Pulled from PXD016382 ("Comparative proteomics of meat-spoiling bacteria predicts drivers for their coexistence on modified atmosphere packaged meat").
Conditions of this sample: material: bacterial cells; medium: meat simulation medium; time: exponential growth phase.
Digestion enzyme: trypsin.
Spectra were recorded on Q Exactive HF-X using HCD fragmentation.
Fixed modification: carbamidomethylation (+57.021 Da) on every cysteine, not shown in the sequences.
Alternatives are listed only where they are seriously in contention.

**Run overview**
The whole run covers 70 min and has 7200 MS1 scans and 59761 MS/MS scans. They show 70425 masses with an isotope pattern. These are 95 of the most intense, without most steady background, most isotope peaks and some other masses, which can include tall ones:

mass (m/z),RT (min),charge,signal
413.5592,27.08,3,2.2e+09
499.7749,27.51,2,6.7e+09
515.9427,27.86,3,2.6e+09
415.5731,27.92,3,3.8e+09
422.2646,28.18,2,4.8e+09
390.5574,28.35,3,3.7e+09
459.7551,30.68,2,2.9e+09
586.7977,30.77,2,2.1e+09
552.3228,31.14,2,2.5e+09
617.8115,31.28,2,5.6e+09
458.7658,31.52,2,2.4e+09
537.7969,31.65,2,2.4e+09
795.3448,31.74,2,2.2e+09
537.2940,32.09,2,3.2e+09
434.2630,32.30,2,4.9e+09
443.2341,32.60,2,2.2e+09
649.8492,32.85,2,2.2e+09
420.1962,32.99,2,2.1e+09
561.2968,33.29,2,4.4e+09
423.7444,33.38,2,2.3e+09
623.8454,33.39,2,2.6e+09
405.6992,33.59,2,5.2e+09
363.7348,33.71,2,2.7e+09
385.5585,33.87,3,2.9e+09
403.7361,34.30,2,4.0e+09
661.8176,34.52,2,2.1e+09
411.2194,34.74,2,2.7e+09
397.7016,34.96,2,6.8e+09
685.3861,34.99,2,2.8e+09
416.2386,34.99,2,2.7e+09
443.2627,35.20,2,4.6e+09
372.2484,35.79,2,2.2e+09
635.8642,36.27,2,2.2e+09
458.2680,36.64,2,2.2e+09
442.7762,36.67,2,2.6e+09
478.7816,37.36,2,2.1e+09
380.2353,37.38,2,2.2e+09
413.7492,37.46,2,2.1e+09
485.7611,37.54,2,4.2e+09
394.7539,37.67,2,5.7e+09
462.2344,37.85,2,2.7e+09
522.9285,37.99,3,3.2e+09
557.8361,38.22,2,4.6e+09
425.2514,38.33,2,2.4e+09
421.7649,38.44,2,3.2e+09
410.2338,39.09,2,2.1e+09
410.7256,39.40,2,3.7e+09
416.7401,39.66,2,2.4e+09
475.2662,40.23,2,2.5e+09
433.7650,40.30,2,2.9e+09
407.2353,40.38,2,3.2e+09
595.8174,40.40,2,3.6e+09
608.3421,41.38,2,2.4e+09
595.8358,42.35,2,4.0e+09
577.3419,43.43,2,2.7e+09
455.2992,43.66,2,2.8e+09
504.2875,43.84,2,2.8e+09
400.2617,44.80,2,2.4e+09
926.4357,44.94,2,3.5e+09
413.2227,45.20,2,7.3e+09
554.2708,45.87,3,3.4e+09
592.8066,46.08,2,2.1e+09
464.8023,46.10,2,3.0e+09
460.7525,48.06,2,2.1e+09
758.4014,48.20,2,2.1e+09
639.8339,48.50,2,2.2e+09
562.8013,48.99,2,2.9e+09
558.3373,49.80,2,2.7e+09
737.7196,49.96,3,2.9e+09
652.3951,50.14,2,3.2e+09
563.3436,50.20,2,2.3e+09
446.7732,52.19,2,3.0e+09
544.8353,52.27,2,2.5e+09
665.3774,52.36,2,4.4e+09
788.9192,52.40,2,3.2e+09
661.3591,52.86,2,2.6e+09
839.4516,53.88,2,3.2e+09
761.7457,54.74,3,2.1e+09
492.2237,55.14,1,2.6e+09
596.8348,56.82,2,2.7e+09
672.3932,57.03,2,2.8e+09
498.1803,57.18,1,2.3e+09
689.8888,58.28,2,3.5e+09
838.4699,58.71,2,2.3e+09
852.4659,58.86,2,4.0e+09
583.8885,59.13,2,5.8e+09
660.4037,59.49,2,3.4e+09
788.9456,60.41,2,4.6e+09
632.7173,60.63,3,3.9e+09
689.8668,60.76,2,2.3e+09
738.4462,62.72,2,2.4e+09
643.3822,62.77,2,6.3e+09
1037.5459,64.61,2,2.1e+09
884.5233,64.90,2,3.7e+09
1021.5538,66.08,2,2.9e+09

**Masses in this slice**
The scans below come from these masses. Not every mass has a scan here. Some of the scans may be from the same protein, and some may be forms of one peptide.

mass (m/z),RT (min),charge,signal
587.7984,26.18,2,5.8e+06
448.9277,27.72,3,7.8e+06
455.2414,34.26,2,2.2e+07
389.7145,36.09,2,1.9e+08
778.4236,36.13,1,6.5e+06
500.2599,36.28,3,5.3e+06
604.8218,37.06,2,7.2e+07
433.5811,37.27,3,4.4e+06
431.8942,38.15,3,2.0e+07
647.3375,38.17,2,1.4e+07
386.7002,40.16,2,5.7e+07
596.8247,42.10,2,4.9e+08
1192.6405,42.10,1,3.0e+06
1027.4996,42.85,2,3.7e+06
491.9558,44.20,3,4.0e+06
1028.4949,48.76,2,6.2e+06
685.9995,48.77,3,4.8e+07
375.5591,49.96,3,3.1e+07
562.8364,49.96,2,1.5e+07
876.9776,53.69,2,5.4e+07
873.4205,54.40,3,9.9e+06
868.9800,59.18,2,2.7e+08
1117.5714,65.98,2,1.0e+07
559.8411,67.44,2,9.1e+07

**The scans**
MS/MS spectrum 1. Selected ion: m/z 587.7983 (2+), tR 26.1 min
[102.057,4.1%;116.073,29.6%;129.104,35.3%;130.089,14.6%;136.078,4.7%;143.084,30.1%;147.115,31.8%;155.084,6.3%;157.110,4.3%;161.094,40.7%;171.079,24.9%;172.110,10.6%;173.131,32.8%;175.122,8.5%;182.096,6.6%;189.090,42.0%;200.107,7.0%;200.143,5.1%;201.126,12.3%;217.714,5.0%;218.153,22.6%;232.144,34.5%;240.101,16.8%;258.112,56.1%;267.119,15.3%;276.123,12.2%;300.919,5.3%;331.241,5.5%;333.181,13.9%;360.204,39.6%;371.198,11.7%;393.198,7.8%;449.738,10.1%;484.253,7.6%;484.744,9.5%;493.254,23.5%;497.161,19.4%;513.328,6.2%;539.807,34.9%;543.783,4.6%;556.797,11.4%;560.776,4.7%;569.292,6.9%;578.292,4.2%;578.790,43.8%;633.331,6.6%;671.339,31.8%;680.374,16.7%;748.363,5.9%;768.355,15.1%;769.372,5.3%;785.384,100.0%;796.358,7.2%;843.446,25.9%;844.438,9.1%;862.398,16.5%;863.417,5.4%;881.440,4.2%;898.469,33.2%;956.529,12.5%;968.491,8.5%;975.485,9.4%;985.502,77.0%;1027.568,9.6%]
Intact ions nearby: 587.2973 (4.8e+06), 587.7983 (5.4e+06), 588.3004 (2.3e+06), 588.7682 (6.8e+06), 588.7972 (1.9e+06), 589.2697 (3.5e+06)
Annotation:
mz,ion
147.115,y1
333.181,y3
633.331,y6
748.363,y7
862.398,y8
975.485,y9
200.107,b2
129.104,y1-H2O
130.089,y1-NH3
182.096,b2-H2O
172.110,a2
578.790,precursor-H2O 2+
102.057,imm. E
Suggested sequence: QAINDNSVGEK (90%)

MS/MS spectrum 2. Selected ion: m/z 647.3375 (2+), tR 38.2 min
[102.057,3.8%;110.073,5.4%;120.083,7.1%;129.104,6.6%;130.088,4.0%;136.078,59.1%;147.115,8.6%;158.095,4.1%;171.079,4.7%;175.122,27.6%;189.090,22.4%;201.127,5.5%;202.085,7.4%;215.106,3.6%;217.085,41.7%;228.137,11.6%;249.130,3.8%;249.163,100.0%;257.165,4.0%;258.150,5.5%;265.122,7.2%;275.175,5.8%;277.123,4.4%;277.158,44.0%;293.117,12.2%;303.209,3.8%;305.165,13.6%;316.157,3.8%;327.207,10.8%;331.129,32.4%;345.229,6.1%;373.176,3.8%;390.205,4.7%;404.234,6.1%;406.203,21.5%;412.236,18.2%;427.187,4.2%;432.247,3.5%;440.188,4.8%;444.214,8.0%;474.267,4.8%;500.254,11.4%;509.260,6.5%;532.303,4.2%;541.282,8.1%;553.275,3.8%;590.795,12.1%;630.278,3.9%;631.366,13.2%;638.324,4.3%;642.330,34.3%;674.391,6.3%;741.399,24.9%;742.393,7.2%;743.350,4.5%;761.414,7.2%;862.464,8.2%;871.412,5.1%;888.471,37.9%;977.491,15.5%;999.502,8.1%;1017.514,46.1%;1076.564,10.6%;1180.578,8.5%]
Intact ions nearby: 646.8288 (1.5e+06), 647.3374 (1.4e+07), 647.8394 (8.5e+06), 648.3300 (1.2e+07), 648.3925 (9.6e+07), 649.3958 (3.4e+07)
Annotation:
mz,ion
147.115,y1
275.175,y2
412.236,y3
541.282,y4
642.330,y5
741.399,y6
888.471,y7
1017.514,y8
509.260,y8 2+
1180.578,y9
590.795,y9 2+
277.158,b2
406.203,b3
553.275,b4
129.104,y1-H2O
130.088,y1-NH3
257.165,y2-H2O
258.150,y2-NH3
999.502,y8-H2O
500.254,y8-H2O 2+
249.163,a2
201.127,VT internal
265.122,YE-CO internal
277.123,EF internal
293.117,YE internal
440.188,YEF internal
102.057,imm. E
110.073,imm. H
120.083,imm. F
136.078,imm. Y
Suggested sequence: LYEFVTEHQK (99%)
Probably co-isolated: SEVDTSIEEGVK [z=2] - b2 217.085, y3 303.209, b3 316.157, y7 761.414, y8 862.464, y9 977.491, y10 1076.564

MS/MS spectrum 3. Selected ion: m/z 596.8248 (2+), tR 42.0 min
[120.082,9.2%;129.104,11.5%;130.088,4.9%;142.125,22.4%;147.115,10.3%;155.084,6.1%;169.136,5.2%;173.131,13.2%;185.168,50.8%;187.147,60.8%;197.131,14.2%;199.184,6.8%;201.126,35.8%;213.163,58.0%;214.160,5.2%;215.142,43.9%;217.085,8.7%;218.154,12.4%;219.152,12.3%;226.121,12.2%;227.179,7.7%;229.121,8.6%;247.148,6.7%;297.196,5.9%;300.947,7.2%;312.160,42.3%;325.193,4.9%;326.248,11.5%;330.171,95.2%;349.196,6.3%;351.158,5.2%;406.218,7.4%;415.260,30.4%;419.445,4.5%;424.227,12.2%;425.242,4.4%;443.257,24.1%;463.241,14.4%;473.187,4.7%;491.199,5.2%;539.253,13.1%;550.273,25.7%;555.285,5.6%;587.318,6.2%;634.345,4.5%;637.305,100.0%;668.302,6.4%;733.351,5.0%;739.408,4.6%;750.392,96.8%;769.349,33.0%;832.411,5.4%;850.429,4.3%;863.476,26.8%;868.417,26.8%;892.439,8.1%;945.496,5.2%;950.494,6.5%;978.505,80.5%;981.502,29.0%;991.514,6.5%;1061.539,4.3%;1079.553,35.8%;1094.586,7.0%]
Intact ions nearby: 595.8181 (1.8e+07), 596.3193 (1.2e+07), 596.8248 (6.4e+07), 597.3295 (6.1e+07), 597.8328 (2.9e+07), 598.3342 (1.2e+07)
Annotation:
mz,ion
147.115,y1
218.154,y2
349.196,y3
406.218,y4
463.241,y5
550.273,y6
637.305,y7
750.392,y8
863.476,y9
978.505,y10
1079.553,y11
215.142,b2
330.171,b3
443.257,b4
129.104,y1-H2O
130.088,y1-NH3
201.126,y2-NH3
1061.539,y11-H2O
197.131,b2-H2O
312.160,b3-H2O
425.242,b4-H2O
187.147,a2
415.260,a4
199.184,II-CO internal
217.085,TD internal
227.179,II internal
229.121,DI internal
Suggested sequence: ITDIISSGGMAK (99%)

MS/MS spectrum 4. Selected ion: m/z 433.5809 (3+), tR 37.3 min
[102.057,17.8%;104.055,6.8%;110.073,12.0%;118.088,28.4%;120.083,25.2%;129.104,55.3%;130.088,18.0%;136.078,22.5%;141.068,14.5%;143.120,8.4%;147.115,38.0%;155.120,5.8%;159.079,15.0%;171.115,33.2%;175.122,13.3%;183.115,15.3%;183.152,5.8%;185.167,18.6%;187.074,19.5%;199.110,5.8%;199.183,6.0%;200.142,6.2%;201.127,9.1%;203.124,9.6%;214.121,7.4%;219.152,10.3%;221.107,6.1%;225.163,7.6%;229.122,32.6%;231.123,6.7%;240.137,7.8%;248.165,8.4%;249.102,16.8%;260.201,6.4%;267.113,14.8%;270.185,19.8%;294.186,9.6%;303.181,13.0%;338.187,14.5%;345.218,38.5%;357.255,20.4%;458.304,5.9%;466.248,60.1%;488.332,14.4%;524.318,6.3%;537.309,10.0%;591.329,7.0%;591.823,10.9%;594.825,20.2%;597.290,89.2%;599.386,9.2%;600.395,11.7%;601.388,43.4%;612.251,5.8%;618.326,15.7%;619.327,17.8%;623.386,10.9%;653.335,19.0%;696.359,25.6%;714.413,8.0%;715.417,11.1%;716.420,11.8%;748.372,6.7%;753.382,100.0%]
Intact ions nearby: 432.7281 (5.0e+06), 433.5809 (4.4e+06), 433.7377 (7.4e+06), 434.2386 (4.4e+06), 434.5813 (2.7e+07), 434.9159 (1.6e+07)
Annotation:
mz,ion
147.115,y1
248.165,y2
345.218,y3
458.304,y4
130.088,y1-NH3
591.329,y10-H2O 2+
591.823,y10-NH3 2+
200.142,a2
110.073,imm. H
136.078,imm. Y
Suggested sequence: VQEHYAIIPTK (90%)

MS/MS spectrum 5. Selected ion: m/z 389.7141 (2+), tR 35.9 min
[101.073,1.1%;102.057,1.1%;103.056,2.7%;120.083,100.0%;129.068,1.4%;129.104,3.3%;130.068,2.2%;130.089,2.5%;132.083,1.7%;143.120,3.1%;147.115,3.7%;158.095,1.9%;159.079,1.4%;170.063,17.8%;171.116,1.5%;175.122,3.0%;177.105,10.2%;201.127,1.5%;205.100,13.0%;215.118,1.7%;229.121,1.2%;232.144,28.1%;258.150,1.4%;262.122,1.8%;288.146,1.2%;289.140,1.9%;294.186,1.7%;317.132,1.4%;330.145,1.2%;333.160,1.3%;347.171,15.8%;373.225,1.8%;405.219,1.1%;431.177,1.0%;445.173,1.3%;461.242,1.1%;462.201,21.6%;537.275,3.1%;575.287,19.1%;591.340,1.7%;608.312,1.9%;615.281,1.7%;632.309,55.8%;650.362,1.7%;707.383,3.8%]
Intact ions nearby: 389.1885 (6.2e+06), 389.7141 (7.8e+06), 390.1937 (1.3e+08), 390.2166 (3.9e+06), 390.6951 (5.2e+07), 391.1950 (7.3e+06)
Annotation:
mz,ion
147.115,y1
294.186,y2
537.275,y4
650.362,y5
707.383,y6
129.068,b2
632.309,b6
129.104,y1-H2O
130.089,y1-NH3
405.219,y3-NH3
615.281,b6-NH3
101.073,a2
143.120,GL-CO internal
171.116,GL internal
201.127,LD-CO internal
229.121,LD internal
120.083,imm. F
Suggested sequence: AGLDQFK (95%)

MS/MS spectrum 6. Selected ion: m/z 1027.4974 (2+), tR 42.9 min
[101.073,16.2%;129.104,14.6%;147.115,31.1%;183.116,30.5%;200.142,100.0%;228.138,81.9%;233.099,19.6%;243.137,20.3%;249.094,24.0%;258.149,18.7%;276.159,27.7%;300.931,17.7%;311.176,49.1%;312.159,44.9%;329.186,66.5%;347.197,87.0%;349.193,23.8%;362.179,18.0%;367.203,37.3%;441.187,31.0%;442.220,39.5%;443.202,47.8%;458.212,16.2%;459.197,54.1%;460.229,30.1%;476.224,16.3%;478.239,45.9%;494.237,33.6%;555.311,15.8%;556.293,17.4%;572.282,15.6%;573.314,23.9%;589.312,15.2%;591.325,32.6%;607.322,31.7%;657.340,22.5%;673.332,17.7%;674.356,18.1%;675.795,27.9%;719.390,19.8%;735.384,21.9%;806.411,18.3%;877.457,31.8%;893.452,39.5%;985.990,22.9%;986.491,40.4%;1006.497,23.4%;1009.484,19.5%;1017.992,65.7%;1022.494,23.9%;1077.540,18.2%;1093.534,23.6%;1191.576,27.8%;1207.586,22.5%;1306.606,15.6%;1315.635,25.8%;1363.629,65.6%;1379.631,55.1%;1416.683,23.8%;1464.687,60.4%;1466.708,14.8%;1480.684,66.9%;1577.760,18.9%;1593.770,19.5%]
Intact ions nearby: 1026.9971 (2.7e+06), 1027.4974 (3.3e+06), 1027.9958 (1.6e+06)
Annotation:
mz,ion
147.115,y1
276.159,y2
347.197,y3
494.237,y4
607.322,y5
735.384,y6
806.411,y7
893.452,y8
1022.494,y9
1093.534,y10
1207.586,y11
1379.631,y13
1480.684,y14
1593.770,y15
228.138,b2
329.186,b3
460.229,b4
573.314,b5
674.356,b6
129.104,y1-H2O
258.149,y2-H2O
476.224,y4-H2O
589.312,y5-H2O
1315.635,y13-CH4SO
1416.683,y14-CH4SO
311.176,b3-H2O
312.159,b3-NH3
442.220,b4-H2O
443.202,b4-NH3
555.311,b5-H2O
556.293,b5-NH3
657.340,b6-NH3
101.073,a1
200.142,a2
1017.992,precursor-H2O 2+
233.099,TM internal
Suggested sequence: QVTMLTGDNAESAQLM(+15.99)AEK as its M+1 isotope (95%)

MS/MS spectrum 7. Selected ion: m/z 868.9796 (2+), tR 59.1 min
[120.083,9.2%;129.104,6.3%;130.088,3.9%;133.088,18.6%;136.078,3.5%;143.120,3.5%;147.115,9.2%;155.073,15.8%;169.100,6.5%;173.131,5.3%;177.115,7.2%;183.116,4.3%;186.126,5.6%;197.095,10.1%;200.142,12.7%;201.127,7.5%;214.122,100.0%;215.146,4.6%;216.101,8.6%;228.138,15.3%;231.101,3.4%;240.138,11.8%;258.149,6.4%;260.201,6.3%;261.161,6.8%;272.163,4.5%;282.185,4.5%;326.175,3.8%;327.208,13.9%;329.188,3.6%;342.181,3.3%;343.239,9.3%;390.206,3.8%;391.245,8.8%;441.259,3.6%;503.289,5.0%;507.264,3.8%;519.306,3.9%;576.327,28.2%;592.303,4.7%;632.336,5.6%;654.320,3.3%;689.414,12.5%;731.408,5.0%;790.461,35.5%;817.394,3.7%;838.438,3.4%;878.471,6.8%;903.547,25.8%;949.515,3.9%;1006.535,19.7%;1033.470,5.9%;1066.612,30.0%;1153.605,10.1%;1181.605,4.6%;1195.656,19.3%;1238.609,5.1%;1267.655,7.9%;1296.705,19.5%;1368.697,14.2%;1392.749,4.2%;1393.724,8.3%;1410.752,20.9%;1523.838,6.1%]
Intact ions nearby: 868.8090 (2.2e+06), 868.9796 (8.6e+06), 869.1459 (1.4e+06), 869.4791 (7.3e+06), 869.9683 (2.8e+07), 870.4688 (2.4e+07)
Annotation:
mz,ion
147.115,y1
260.201,y2
391.245,y3
519.306,y4
576.327,y5
689.414,y6
790.461,y7
903.547,y8
1066.612,y9
1195.656,y10
1296.705,y11
1410.752,y12
1523.838,y13
214.122,b2
327.208,b3
129.104,y1-H2O
130.088,y1-NH3
1392.749,y12-H2O
1393.724,y12-NH3
197.095,b2-NH3
654.320,b6-NH3
186.126,a2
200.142,NI-CO internal
216.101,NT internal
228.138,NI internal
231.101,TE internal
272.163,TLG internal
329.188,INT internal
342.181,NIN internal
136.078,imm. Y
Suggested sequence: VNINTEYITLGQMLK (99%)
Probably co-isolated: VTGITNFGAFVELEGGK [z=2] - b2 201.127, b3 258.149, y3 261.161, y4 390.206, y5 503.289, y6 632.336, y7 731.408, y8 878.471, y9 949.515, y10 1006.535, y11 1153.605, y12 1267.655, y13 1368.697

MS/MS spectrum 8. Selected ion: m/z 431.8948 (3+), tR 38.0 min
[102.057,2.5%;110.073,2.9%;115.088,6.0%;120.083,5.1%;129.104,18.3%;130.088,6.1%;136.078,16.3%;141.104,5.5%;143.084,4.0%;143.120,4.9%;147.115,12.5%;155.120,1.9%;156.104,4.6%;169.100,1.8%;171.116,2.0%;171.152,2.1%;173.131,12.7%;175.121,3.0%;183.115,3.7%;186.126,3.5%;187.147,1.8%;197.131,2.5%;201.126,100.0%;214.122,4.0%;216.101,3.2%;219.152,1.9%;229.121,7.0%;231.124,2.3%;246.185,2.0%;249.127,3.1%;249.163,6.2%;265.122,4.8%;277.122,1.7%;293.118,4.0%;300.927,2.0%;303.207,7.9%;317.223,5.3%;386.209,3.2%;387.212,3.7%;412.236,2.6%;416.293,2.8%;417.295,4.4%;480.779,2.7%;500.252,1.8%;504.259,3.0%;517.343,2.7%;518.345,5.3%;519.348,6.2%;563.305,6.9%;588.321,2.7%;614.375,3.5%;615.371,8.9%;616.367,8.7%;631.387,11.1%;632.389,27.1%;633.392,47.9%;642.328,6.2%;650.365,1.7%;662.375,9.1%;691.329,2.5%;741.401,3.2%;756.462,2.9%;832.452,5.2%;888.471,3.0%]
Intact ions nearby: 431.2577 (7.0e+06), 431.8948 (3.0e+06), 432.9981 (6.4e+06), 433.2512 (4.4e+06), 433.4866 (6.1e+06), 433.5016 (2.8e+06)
Same neutral mass as scan 2, in a different charge state and at about the same time. The peaks in common include that scan's y1, y3, y5, y6 and y7.
Annotation:
mz,ion
147.115,y1
412.236,y3
642.328,y5
741.401,y6
888.471,y7
129.104,y1-H2O
130.088,y1-NH3
500.252,y8-H2O 2+
249.163,a2
102.057,imm. E
110.073,imm. H
120.083,imm. F
136.078,imm. Y
Suggested sequence: LYEFVTEHQK (90%)

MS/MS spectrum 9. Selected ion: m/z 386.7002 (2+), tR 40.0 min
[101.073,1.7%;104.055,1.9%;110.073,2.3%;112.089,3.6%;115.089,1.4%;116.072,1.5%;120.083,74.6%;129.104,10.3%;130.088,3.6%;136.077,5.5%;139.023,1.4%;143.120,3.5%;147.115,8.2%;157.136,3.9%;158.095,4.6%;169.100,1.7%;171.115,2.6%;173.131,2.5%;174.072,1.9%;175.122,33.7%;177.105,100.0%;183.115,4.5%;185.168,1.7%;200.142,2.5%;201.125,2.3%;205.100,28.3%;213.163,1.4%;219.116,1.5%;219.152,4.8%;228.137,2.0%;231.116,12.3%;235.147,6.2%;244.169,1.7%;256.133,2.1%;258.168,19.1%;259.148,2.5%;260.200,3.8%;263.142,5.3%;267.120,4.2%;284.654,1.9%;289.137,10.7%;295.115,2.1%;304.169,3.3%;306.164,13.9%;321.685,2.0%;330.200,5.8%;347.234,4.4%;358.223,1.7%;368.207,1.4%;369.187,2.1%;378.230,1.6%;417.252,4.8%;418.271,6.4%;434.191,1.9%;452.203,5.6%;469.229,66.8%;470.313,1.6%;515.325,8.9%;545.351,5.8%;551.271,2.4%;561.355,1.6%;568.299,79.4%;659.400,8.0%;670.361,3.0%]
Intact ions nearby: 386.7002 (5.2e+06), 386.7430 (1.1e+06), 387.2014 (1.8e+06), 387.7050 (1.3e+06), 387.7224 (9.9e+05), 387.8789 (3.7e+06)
Annotation: none made
Suggested sequence: none found

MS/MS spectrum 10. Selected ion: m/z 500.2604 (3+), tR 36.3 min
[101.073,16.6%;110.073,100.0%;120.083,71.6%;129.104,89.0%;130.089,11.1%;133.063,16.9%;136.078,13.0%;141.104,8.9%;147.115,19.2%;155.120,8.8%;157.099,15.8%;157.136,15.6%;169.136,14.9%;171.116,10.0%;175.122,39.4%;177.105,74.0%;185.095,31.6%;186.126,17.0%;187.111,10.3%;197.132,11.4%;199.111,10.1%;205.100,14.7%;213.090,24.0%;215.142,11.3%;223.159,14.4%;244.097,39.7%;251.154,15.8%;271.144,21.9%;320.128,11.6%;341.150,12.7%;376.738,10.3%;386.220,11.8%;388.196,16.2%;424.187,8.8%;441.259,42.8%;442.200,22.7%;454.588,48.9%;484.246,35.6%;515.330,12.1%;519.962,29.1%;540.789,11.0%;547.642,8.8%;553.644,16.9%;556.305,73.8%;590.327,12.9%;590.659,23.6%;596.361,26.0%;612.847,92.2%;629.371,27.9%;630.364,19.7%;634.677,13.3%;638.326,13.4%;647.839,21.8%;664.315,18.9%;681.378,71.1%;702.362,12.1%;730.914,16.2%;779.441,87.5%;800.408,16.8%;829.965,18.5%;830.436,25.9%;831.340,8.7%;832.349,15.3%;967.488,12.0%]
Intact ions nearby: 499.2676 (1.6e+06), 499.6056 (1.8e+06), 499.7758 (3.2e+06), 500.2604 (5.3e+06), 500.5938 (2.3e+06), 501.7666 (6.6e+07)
Annotation:
mz,ion
175.122,y1
702.362,y6
967.488,y8
484.246,y8 2+
540.789,y9 2+
590.327,y10 2+
647.839,y11 2+
205.100,b2
320.128,b3
177.105,a2
271.144,QAA internal
101.073,imm. Q
110.073,imm. H
120.083,imm. F
Suggested sequence: GFDVIHQQEQAAR (99%)

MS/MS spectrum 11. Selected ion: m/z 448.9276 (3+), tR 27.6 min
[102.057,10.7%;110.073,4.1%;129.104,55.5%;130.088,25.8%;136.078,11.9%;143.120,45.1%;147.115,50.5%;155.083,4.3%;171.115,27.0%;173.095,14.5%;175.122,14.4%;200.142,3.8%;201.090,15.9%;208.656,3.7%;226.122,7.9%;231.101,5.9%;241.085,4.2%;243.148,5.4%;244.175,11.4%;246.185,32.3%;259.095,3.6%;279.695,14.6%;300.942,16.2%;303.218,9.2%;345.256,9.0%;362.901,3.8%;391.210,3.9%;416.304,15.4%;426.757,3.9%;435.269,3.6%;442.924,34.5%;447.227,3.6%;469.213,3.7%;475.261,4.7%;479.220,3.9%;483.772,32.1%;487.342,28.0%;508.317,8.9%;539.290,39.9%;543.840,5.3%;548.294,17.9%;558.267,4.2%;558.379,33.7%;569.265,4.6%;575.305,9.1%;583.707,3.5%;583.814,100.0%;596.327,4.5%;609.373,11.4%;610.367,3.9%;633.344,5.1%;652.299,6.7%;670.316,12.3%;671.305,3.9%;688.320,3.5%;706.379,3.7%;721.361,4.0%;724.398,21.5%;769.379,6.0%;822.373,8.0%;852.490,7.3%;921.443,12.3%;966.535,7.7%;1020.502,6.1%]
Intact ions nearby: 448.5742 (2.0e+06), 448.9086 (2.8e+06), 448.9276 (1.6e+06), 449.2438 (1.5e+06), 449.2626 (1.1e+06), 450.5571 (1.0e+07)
Annotation:
mz,ion
175.122,y1
303.218,y2
416.304,y3
208.656,y3 2+
487.342,y4
244.175,y4 2+
558.379,y5
279.695,y5 2+
508.317,y9 2+
543.840,y10 2+
259.095,b2
688.320,b6
200.142,y3-NH3 2+
435.269,y8-H2O 2+
241.085,b2-H2O
569.265,b5-H2O
670.316,b6-H2O
671.305,b6-NH3
769.379,b7-H2O
102.057,a1
231.101,a2
442.924,precursor-H2O 3+
Suggested sequence: EEAKETVAALKR (99%)

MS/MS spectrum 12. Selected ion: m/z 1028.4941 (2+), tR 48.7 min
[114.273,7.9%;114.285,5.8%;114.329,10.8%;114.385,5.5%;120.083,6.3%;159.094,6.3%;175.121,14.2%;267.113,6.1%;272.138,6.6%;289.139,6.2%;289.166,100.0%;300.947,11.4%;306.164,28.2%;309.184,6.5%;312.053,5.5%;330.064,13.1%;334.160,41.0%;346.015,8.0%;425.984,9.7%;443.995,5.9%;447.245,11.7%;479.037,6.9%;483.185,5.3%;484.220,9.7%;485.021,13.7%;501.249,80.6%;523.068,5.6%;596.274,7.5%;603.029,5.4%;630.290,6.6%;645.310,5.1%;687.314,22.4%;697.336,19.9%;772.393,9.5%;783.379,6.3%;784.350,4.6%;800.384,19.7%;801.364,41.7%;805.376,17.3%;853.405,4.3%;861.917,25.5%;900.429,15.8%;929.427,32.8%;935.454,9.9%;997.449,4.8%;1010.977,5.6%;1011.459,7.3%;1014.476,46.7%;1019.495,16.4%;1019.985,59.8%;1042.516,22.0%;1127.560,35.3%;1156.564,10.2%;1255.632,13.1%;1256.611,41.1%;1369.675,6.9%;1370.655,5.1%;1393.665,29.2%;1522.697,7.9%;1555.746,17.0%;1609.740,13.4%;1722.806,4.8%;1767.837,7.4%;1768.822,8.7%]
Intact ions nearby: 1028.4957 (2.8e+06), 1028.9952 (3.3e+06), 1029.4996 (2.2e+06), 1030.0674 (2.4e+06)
Annotation:
mz,ion
175.121,y1
289.166,y2
501.249,y4
630.290,y5
687.314,y6
801.364,y7
900.429,y8
1014.476,y9
1127.560,y10
1256.611,y11
1393.665,y12
697.336,y12 2+
1522.697,y13
1609.740,y14
805.376,y14 2+
861.917,y15 2+
935.454,y16 2+
334.160,b2
447.245,b3
800.384,b6
929.427,b7
1042.516,b8
1156.564,b9
1255.632,b10
1369.675,b11
1555.746,b13
1767.837,b15
272.138,y2-NH3
484.220,y4-NH3
997.449,y9-NH3
853.405,y15-NH3 2+
645.310,b5-H2O
306.164,a2
772.393,a6
1019.495,precursor-H2O 2+
1019.985,precursor-NH3 2+
267.113,EH internal
120.083,imm. F
159.094,imm. W
Suggested sequence: WFLSEHEINVNGEPDNR (99%)

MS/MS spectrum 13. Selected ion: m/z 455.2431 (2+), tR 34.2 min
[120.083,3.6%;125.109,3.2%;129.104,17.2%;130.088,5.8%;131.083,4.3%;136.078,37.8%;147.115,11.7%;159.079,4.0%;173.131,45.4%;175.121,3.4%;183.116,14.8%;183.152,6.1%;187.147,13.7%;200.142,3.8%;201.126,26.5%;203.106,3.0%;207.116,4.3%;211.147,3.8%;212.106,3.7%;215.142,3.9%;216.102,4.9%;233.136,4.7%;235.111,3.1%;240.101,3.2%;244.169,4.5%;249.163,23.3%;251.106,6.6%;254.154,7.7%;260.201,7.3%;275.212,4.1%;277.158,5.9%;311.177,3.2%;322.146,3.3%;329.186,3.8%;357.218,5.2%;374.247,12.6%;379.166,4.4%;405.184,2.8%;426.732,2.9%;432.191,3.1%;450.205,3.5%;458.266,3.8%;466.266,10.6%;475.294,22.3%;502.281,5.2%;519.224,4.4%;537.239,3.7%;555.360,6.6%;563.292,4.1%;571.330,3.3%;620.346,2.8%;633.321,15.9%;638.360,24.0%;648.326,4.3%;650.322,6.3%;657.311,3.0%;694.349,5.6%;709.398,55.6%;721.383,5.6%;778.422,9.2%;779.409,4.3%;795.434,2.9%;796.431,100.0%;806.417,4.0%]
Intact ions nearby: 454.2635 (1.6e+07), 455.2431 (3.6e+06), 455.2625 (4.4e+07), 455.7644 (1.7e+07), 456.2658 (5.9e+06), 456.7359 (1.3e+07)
Annotation:
mz,ion
175.121,y1
502.281,y4
633.321,y5
277.158,b2
249.163,a2
136.078,imm. Y
Suggested sequence: YLMVNNR (75%) or none of these (25%)

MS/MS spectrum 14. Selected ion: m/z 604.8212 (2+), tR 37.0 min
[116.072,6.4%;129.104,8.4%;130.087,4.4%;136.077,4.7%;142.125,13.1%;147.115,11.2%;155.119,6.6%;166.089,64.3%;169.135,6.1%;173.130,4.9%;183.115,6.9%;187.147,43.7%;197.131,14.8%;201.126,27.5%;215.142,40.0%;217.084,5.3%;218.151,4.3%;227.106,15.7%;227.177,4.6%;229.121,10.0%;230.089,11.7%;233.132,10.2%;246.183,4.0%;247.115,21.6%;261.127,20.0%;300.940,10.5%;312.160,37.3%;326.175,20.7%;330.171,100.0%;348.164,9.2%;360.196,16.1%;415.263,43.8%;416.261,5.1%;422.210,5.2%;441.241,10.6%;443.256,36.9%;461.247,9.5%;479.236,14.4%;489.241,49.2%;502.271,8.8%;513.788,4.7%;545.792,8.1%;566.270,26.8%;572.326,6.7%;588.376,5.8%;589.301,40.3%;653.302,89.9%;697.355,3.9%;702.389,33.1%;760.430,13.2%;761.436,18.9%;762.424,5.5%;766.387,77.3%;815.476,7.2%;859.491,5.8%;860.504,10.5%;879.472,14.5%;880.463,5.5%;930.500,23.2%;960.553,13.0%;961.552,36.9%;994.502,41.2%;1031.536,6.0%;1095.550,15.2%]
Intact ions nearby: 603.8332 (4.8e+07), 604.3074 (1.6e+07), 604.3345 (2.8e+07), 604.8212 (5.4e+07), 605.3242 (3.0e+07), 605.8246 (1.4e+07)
Against scan 3, the neutral mass is about 15.99 Da heavier. Recurring here: scan 3's b2, b3, b4, y1 and y2. Shifted by that mass: that scan's y4 to 422.210, y5 to 479.236, y6 to 566.270, y7 to 653.302, y8 to 766.387.
Annotation:
mz,ion
147.115,y1
218.151,y2
422.210,y4
479.236,y5
566.270,y6
653.302,y7
766.387,y8
879.472,y9
994.502,y10
1095.550,y11
215.142,b2
330.171,b3
443.256,b4
129.104,y1-H2O
130.087,y1-NH3
201.126,y2-NH3
348.164,y3-NH3
502.271,y6-CH4SO
589.301,y7-CH4SO
702.389,y8-CH4SO
815.476,y9-CH4SO
930.500,y10-CH4SO
489.241,y10-NH3 2+
197.131,b2-H2O
312.160,b3-H2O
187.147,a2
415.263,a4
217.084,TD internal
227.177,II internal
229.121,DI internal
Suggested sequence: ITDIISSGGM(+15.99)AK (85%) or ITDIISSGGMSK (15%)

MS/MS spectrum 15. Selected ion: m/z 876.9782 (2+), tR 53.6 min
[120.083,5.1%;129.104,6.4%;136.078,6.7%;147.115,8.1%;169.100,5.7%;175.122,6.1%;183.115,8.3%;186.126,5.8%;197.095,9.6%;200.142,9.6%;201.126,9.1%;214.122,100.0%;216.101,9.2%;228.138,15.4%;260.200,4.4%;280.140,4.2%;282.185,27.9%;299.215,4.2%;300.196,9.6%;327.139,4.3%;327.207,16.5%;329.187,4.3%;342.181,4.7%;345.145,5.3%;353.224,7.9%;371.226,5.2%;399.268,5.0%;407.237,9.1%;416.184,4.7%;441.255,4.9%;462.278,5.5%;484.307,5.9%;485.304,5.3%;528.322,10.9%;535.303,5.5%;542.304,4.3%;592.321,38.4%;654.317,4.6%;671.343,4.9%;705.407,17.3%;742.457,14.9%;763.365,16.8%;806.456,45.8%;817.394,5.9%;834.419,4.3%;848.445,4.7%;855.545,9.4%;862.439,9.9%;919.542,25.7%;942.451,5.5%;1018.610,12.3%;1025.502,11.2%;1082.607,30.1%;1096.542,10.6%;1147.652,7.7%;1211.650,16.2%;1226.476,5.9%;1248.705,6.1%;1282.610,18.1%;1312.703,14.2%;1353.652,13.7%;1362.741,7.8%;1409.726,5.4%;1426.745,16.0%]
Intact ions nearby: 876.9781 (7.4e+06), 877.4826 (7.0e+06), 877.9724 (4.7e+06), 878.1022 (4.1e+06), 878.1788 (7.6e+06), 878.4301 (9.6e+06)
Against scan 7, the neutral mass is about 16.00 Da heavier. Recurring here: scan 7's b2, b3, y1 and y2. Shifted by that mass: that scan's y3 to 407.237, y4 to 535.303, y5 to 592.321, y6 to 705.407, y7 to 806.456.
Annotation:
mz,ion
147.115,y1
260.200,y2
407.237,y3
535.303,y4
592.321,y5
705.407,y6
806.456,y7
919.542,y8
1082.607,y9
1211.650,y10
1312.703,y11
1426.745,y12
214.122,b2
327.207,b3
441.255,b4
542.304,b5
671.343,b6
834.419,b7
129.104,y1-H2O
528.322,y5-CH4SO
742.457,y7-CH4SO
855.545,y8-CH4SO
1018.610,y9-CH4SO
1147.652,y10-CH4SO
1248.705,y11-CH4SO
1362.741,y12-CH4SO
1409.726,y12-NH3
197.095,b2-NH3
654.317,b6-NH3
186.126,a2
299.215,a3
200.142,NI-CO internal
216.101,NT internal
228.138,NI internal
329.187,INT internal
342.181,NIN internal
345.145,NTE internal
136.078,imm. Y
Suggested sequence: VNINTEYITLGQM(+15.99)LK (99%)

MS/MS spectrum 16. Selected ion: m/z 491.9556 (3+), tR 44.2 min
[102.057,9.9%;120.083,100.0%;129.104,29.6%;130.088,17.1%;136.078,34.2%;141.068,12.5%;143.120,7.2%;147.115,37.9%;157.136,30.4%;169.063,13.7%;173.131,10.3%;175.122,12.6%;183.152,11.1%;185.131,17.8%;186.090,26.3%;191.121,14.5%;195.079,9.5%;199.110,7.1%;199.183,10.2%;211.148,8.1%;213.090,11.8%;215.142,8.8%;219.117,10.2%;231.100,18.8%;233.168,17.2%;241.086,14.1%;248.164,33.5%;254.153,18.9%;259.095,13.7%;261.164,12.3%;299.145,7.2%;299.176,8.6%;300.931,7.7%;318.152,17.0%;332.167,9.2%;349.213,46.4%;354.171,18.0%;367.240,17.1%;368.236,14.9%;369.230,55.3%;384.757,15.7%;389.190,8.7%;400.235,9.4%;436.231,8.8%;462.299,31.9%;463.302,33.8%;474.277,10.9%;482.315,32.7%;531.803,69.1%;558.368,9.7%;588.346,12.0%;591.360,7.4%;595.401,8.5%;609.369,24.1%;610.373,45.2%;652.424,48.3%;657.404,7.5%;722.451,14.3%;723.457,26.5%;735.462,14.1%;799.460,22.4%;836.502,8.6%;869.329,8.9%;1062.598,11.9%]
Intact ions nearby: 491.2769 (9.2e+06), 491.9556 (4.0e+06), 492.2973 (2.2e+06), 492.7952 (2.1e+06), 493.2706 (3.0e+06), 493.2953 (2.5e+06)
Annotation:
mz,ion
147.115,y1
836.502,y7
1062.598,y9
531.803,y9 2+
588.346,y10 2+
186.090,b2
299.176,b3
129.104,y1-H2O
130.088,y1-NH3
169.063,b2-NH3
102.057,imm. E
136.078,imm. Y
Suggested sequence: ANLLPEDKVAYIK (90%)
Probably co-isolated: EELFITTK [z=2] - y2 248.164, b2 259.095, y3 349.213, y4 462.299, y5 609.369, y6 722.451

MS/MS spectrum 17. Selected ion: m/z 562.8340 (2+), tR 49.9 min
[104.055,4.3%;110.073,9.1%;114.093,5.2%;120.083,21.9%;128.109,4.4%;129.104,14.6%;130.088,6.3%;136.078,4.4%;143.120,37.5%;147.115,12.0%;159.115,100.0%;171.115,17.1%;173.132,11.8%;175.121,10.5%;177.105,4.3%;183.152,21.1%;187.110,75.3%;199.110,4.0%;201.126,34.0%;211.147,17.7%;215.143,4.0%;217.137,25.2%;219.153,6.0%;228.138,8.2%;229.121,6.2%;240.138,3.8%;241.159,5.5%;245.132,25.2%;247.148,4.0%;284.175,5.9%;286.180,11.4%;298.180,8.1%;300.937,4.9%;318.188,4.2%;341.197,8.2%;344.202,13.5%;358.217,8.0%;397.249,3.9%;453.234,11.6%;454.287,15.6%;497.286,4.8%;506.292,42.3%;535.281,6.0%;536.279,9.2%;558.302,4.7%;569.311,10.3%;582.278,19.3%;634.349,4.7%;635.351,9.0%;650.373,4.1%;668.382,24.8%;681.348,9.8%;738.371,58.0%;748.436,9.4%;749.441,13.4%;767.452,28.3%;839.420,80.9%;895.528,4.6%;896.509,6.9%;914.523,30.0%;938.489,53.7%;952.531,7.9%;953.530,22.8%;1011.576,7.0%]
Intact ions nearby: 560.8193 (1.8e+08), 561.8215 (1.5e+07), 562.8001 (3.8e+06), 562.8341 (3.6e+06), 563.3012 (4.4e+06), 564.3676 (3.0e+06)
Annotation:
mz,ion
147.115,y1
284.175,y2
341.197,y3
454.287,y4
569.311,y5
668.382,y6
767.452,y7
914.523,y8
1011.576,y9
506.292,y9 2+
211.147,b2
358.217,b3
129.104,y1-H2O
130.088,y1-NH3
650.373,y6-H2O
749.441,y7-H2O
896.509,y8-H2O
497.286,y9-H2O 2+
183.152,a2
344.202,PFV internal
558.302,PFVVD internal
110.073,imm. H
120.083,imm. F
Suggested sequence: LPFVVDIGHK (99%)
Probably co-isolated: SVVTGVEMFR [z=2] - y1 175.121, b2 187.110, b3 286.180, y3 453.234, y4 582.278, y5 681.348, y6 738.371, y7 839.420, y8 938.489

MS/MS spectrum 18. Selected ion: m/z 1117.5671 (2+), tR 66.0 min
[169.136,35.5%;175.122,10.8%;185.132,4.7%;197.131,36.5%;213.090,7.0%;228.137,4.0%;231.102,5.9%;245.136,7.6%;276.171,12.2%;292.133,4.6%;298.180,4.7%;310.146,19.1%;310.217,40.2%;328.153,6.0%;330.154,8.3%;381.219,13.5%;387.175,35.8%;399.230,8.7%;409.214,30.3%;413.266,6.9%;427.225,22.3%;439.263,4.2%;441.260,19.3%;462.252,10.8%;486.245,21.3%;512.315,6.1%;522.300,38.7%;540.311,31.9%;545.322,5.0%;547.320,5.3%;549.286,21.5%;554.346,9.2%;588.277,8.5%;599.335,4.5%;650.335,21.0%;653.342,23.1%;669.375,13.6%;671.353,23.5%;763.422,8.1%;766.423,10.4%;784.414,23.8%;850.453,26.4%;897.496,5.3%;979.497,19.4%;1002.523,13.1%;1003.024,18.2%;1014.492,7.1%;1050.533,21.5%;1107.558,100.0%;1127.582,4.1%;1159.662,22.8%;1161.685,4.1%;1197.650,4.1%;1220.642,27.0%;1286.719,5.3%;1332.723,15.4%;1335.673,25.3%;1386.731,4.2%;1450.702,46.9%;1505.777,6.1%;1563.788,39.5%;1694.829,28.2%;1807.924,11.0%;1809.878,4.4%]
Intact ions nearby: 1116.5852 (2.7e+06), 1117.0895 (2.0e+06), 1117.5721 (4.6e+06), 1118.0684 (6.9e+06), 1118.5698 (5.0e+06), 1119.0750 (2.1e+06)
Annotation:
mz,ion
175.122,y1
276.171,y2
462.252,y3
549.286,y4
650.335,y5
763.422,y6
850.453,y7
979.497,y8
1050.533,y9
1107.558,y10
1220.642,y11
1335.673,y12
1450.702,y13
1563.788,y14
1694.829,y15
1807.924,y16
1002.523,y18 2+
231.102,b2
328.153,b3
427.225,b4
540.311,b5
671.353,b6
1014.492,b9
1127.582,b10
213.090,b2-H2O
310.146,b3-H2O
409.214,b4-H2O
522.300,b5-H2O
653.342,b6-H2O
766.423,b7-H2O
399.230,a4
512.315,a5
169.136,PV-CO internal
197.131,PV internal
245.136,LM internal
298.180,TPV internal
310.217,PVL internal
441.260,PVLM internal
554.346,PVLML internal
669.375,PVLMLD internal
1003.024,y18 2+ isotope
Suggested sequence: ETPVLMLDDIGAESLTSWTR (99%)

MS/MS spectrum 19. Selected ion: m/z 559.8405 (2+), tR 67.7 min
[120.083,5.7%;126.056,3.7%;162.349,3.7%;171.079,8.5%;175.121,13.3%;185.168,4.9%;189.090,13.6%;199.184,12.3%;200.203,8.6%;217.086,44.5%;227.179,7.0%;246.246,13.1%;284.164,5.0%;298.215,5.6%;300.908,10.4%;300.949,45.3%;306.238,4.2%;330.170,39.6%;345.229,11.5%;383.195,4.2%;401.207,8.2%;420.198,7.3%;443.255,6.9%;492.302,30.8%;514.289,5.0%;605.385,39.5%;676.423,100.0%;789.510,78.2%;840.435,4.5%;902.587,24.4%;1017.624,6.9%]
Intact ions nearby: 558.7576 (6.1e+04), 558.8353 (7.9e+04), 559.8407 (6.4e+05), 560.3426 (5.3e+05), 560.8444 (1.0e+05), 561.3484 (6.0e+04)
Annotation:
mz,ion
175.121,y1
345.229,y3
492.302,y4
605.385,y5
676.423,y6
789.510,y7
902.587,y8
1017.624,y9
217.086,b2
330.170,b3
443.255,b4
514.289,b5
189.090,a2
199.184,IL-CO internal
227.179,IL internal
298.215,ILA internal
120.083,imm. F
Suggested sequence: TDILAIFGIR (99%)

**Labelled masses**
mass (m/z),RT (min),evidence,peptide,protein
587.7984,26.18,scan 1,QAINDNSVGEK,Primosomal protein DnaI (A0A1D2JZY9)
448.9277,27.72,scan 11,EEAKETVAALKR,Probable cadmium-transporting ATPase (A0A1D2KXA6)
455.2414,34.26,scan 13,YLMVNNR (uncertain),"Primosomal protein DnaI (A0A1D2JZY9), if the peptide is right"
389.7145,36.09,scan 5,AGLDQFK,Probable cadmium-transporting ATPase (A0A1D2KXA6)
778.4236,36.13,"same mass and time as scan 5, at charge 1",AGLDQFK,Probable cadmium-transporting ATPase (A0A1D2KXA6)
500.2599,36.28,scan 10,GFDVIHQQEQAAR,DNA topoisomerase (A0A1D2LZI6)
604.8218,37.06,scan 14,ITDIISSGGM(+15.99)AK,Uncharacterized protein (A0A1D2KFJ4)
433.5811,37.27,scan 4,VQEHYAIIPTK,DNA topoisomerase (A0A1D2LZI6)
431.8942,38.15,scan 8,LYEFVTEHQK,Primosomal protein DnaI (A0A1D2JZY9)
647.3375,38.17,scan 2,LYEFVTEHQK,Primosomal protein DnaI (A0A1D2JZY9)
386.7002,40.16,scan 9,unknown,-
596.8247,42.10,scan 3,ITDIISSGGMAK,Uncharacterized protein (A0A1D2KFJ4)
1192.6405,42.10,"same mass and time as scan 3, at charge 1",ITDIISSGGMAK,Uncharacterized protein (A0A1D2KFJ4)
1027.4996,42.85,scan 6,QVTMLTGDNAESAQLM(+15.99)AEK as its M+1 isotope,Probable cadmium-transporting ATPase (A0A1D2KXA6)
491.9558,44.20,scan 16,ANLLPEDKVAYIK,Probable cadmium-transporting ATPase (A0A1D2KXA6)
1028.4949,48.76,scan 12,WFLSEHEINVNGEPDNR,Uncharacterized protein (A0A1D2KFJ4)
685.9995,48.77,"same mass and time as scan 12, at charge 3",WFLSEHEINVNGEPDNR,Uncharacterized protein (A0A1D2KFJ4)
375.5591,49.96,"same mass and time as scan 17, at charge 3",LPFVVDIGHK,Probable cadmium-transporting ATPase (A0A1D2KXA6)
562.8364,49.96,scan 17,LPFVVDIGHK,Probable cadmium-transporting ATPase (A0A1D2KXA6)
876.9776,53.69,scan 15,VNINTEYITLGQM(+15.99)LK,Uncharacterized protein (A0A1D2KFJ4)
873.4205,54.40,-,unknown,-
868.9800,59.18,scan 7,VNINTEYITLGQMLK,Uncharacterized protein (A0A1D2KFJ4)
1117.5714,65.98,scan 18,ETPVLMLDDIGAESLTSWTR,Primosomal protein DnaI (A0A1D2JZY9)
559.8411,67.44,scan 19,TDILAIFGIR,Probable cadmium-transporting ATPase (A0A1D2KXA6)

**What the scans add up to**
- Scans 1, 2, 8 and 18: 3 peptides of Primosomal protein DnaI (CNY62_08840, A0A1D2JZY9). These scans cover residues 57-66, 203-213 and 219-238 of its 307 residues. Scan 13 may belong here too.
- Scans 3, 7, 12, 14 and 15: 3 peptides of Uncharacterized protein (CNY62_05930, A0A1D2KFJ4). These scans cover residues 4-47 of its 72 residues.
- Scans 4 and 10: 2 peptides of DNA topoisomerase (CNY62_01530, A0A1D2LZI6). These scans cover residues 257-269 and 369-379 of its 705 residues.
- Scans 5, 6, 11, 16, 17 and 19: 6 peptides of Probable cadmium-transporting ATPase (CNY62_07140, A0A1D2KXA6). These scans cover residues 514-523, 528-539, 544-582 and 635-644 of its 713 residues.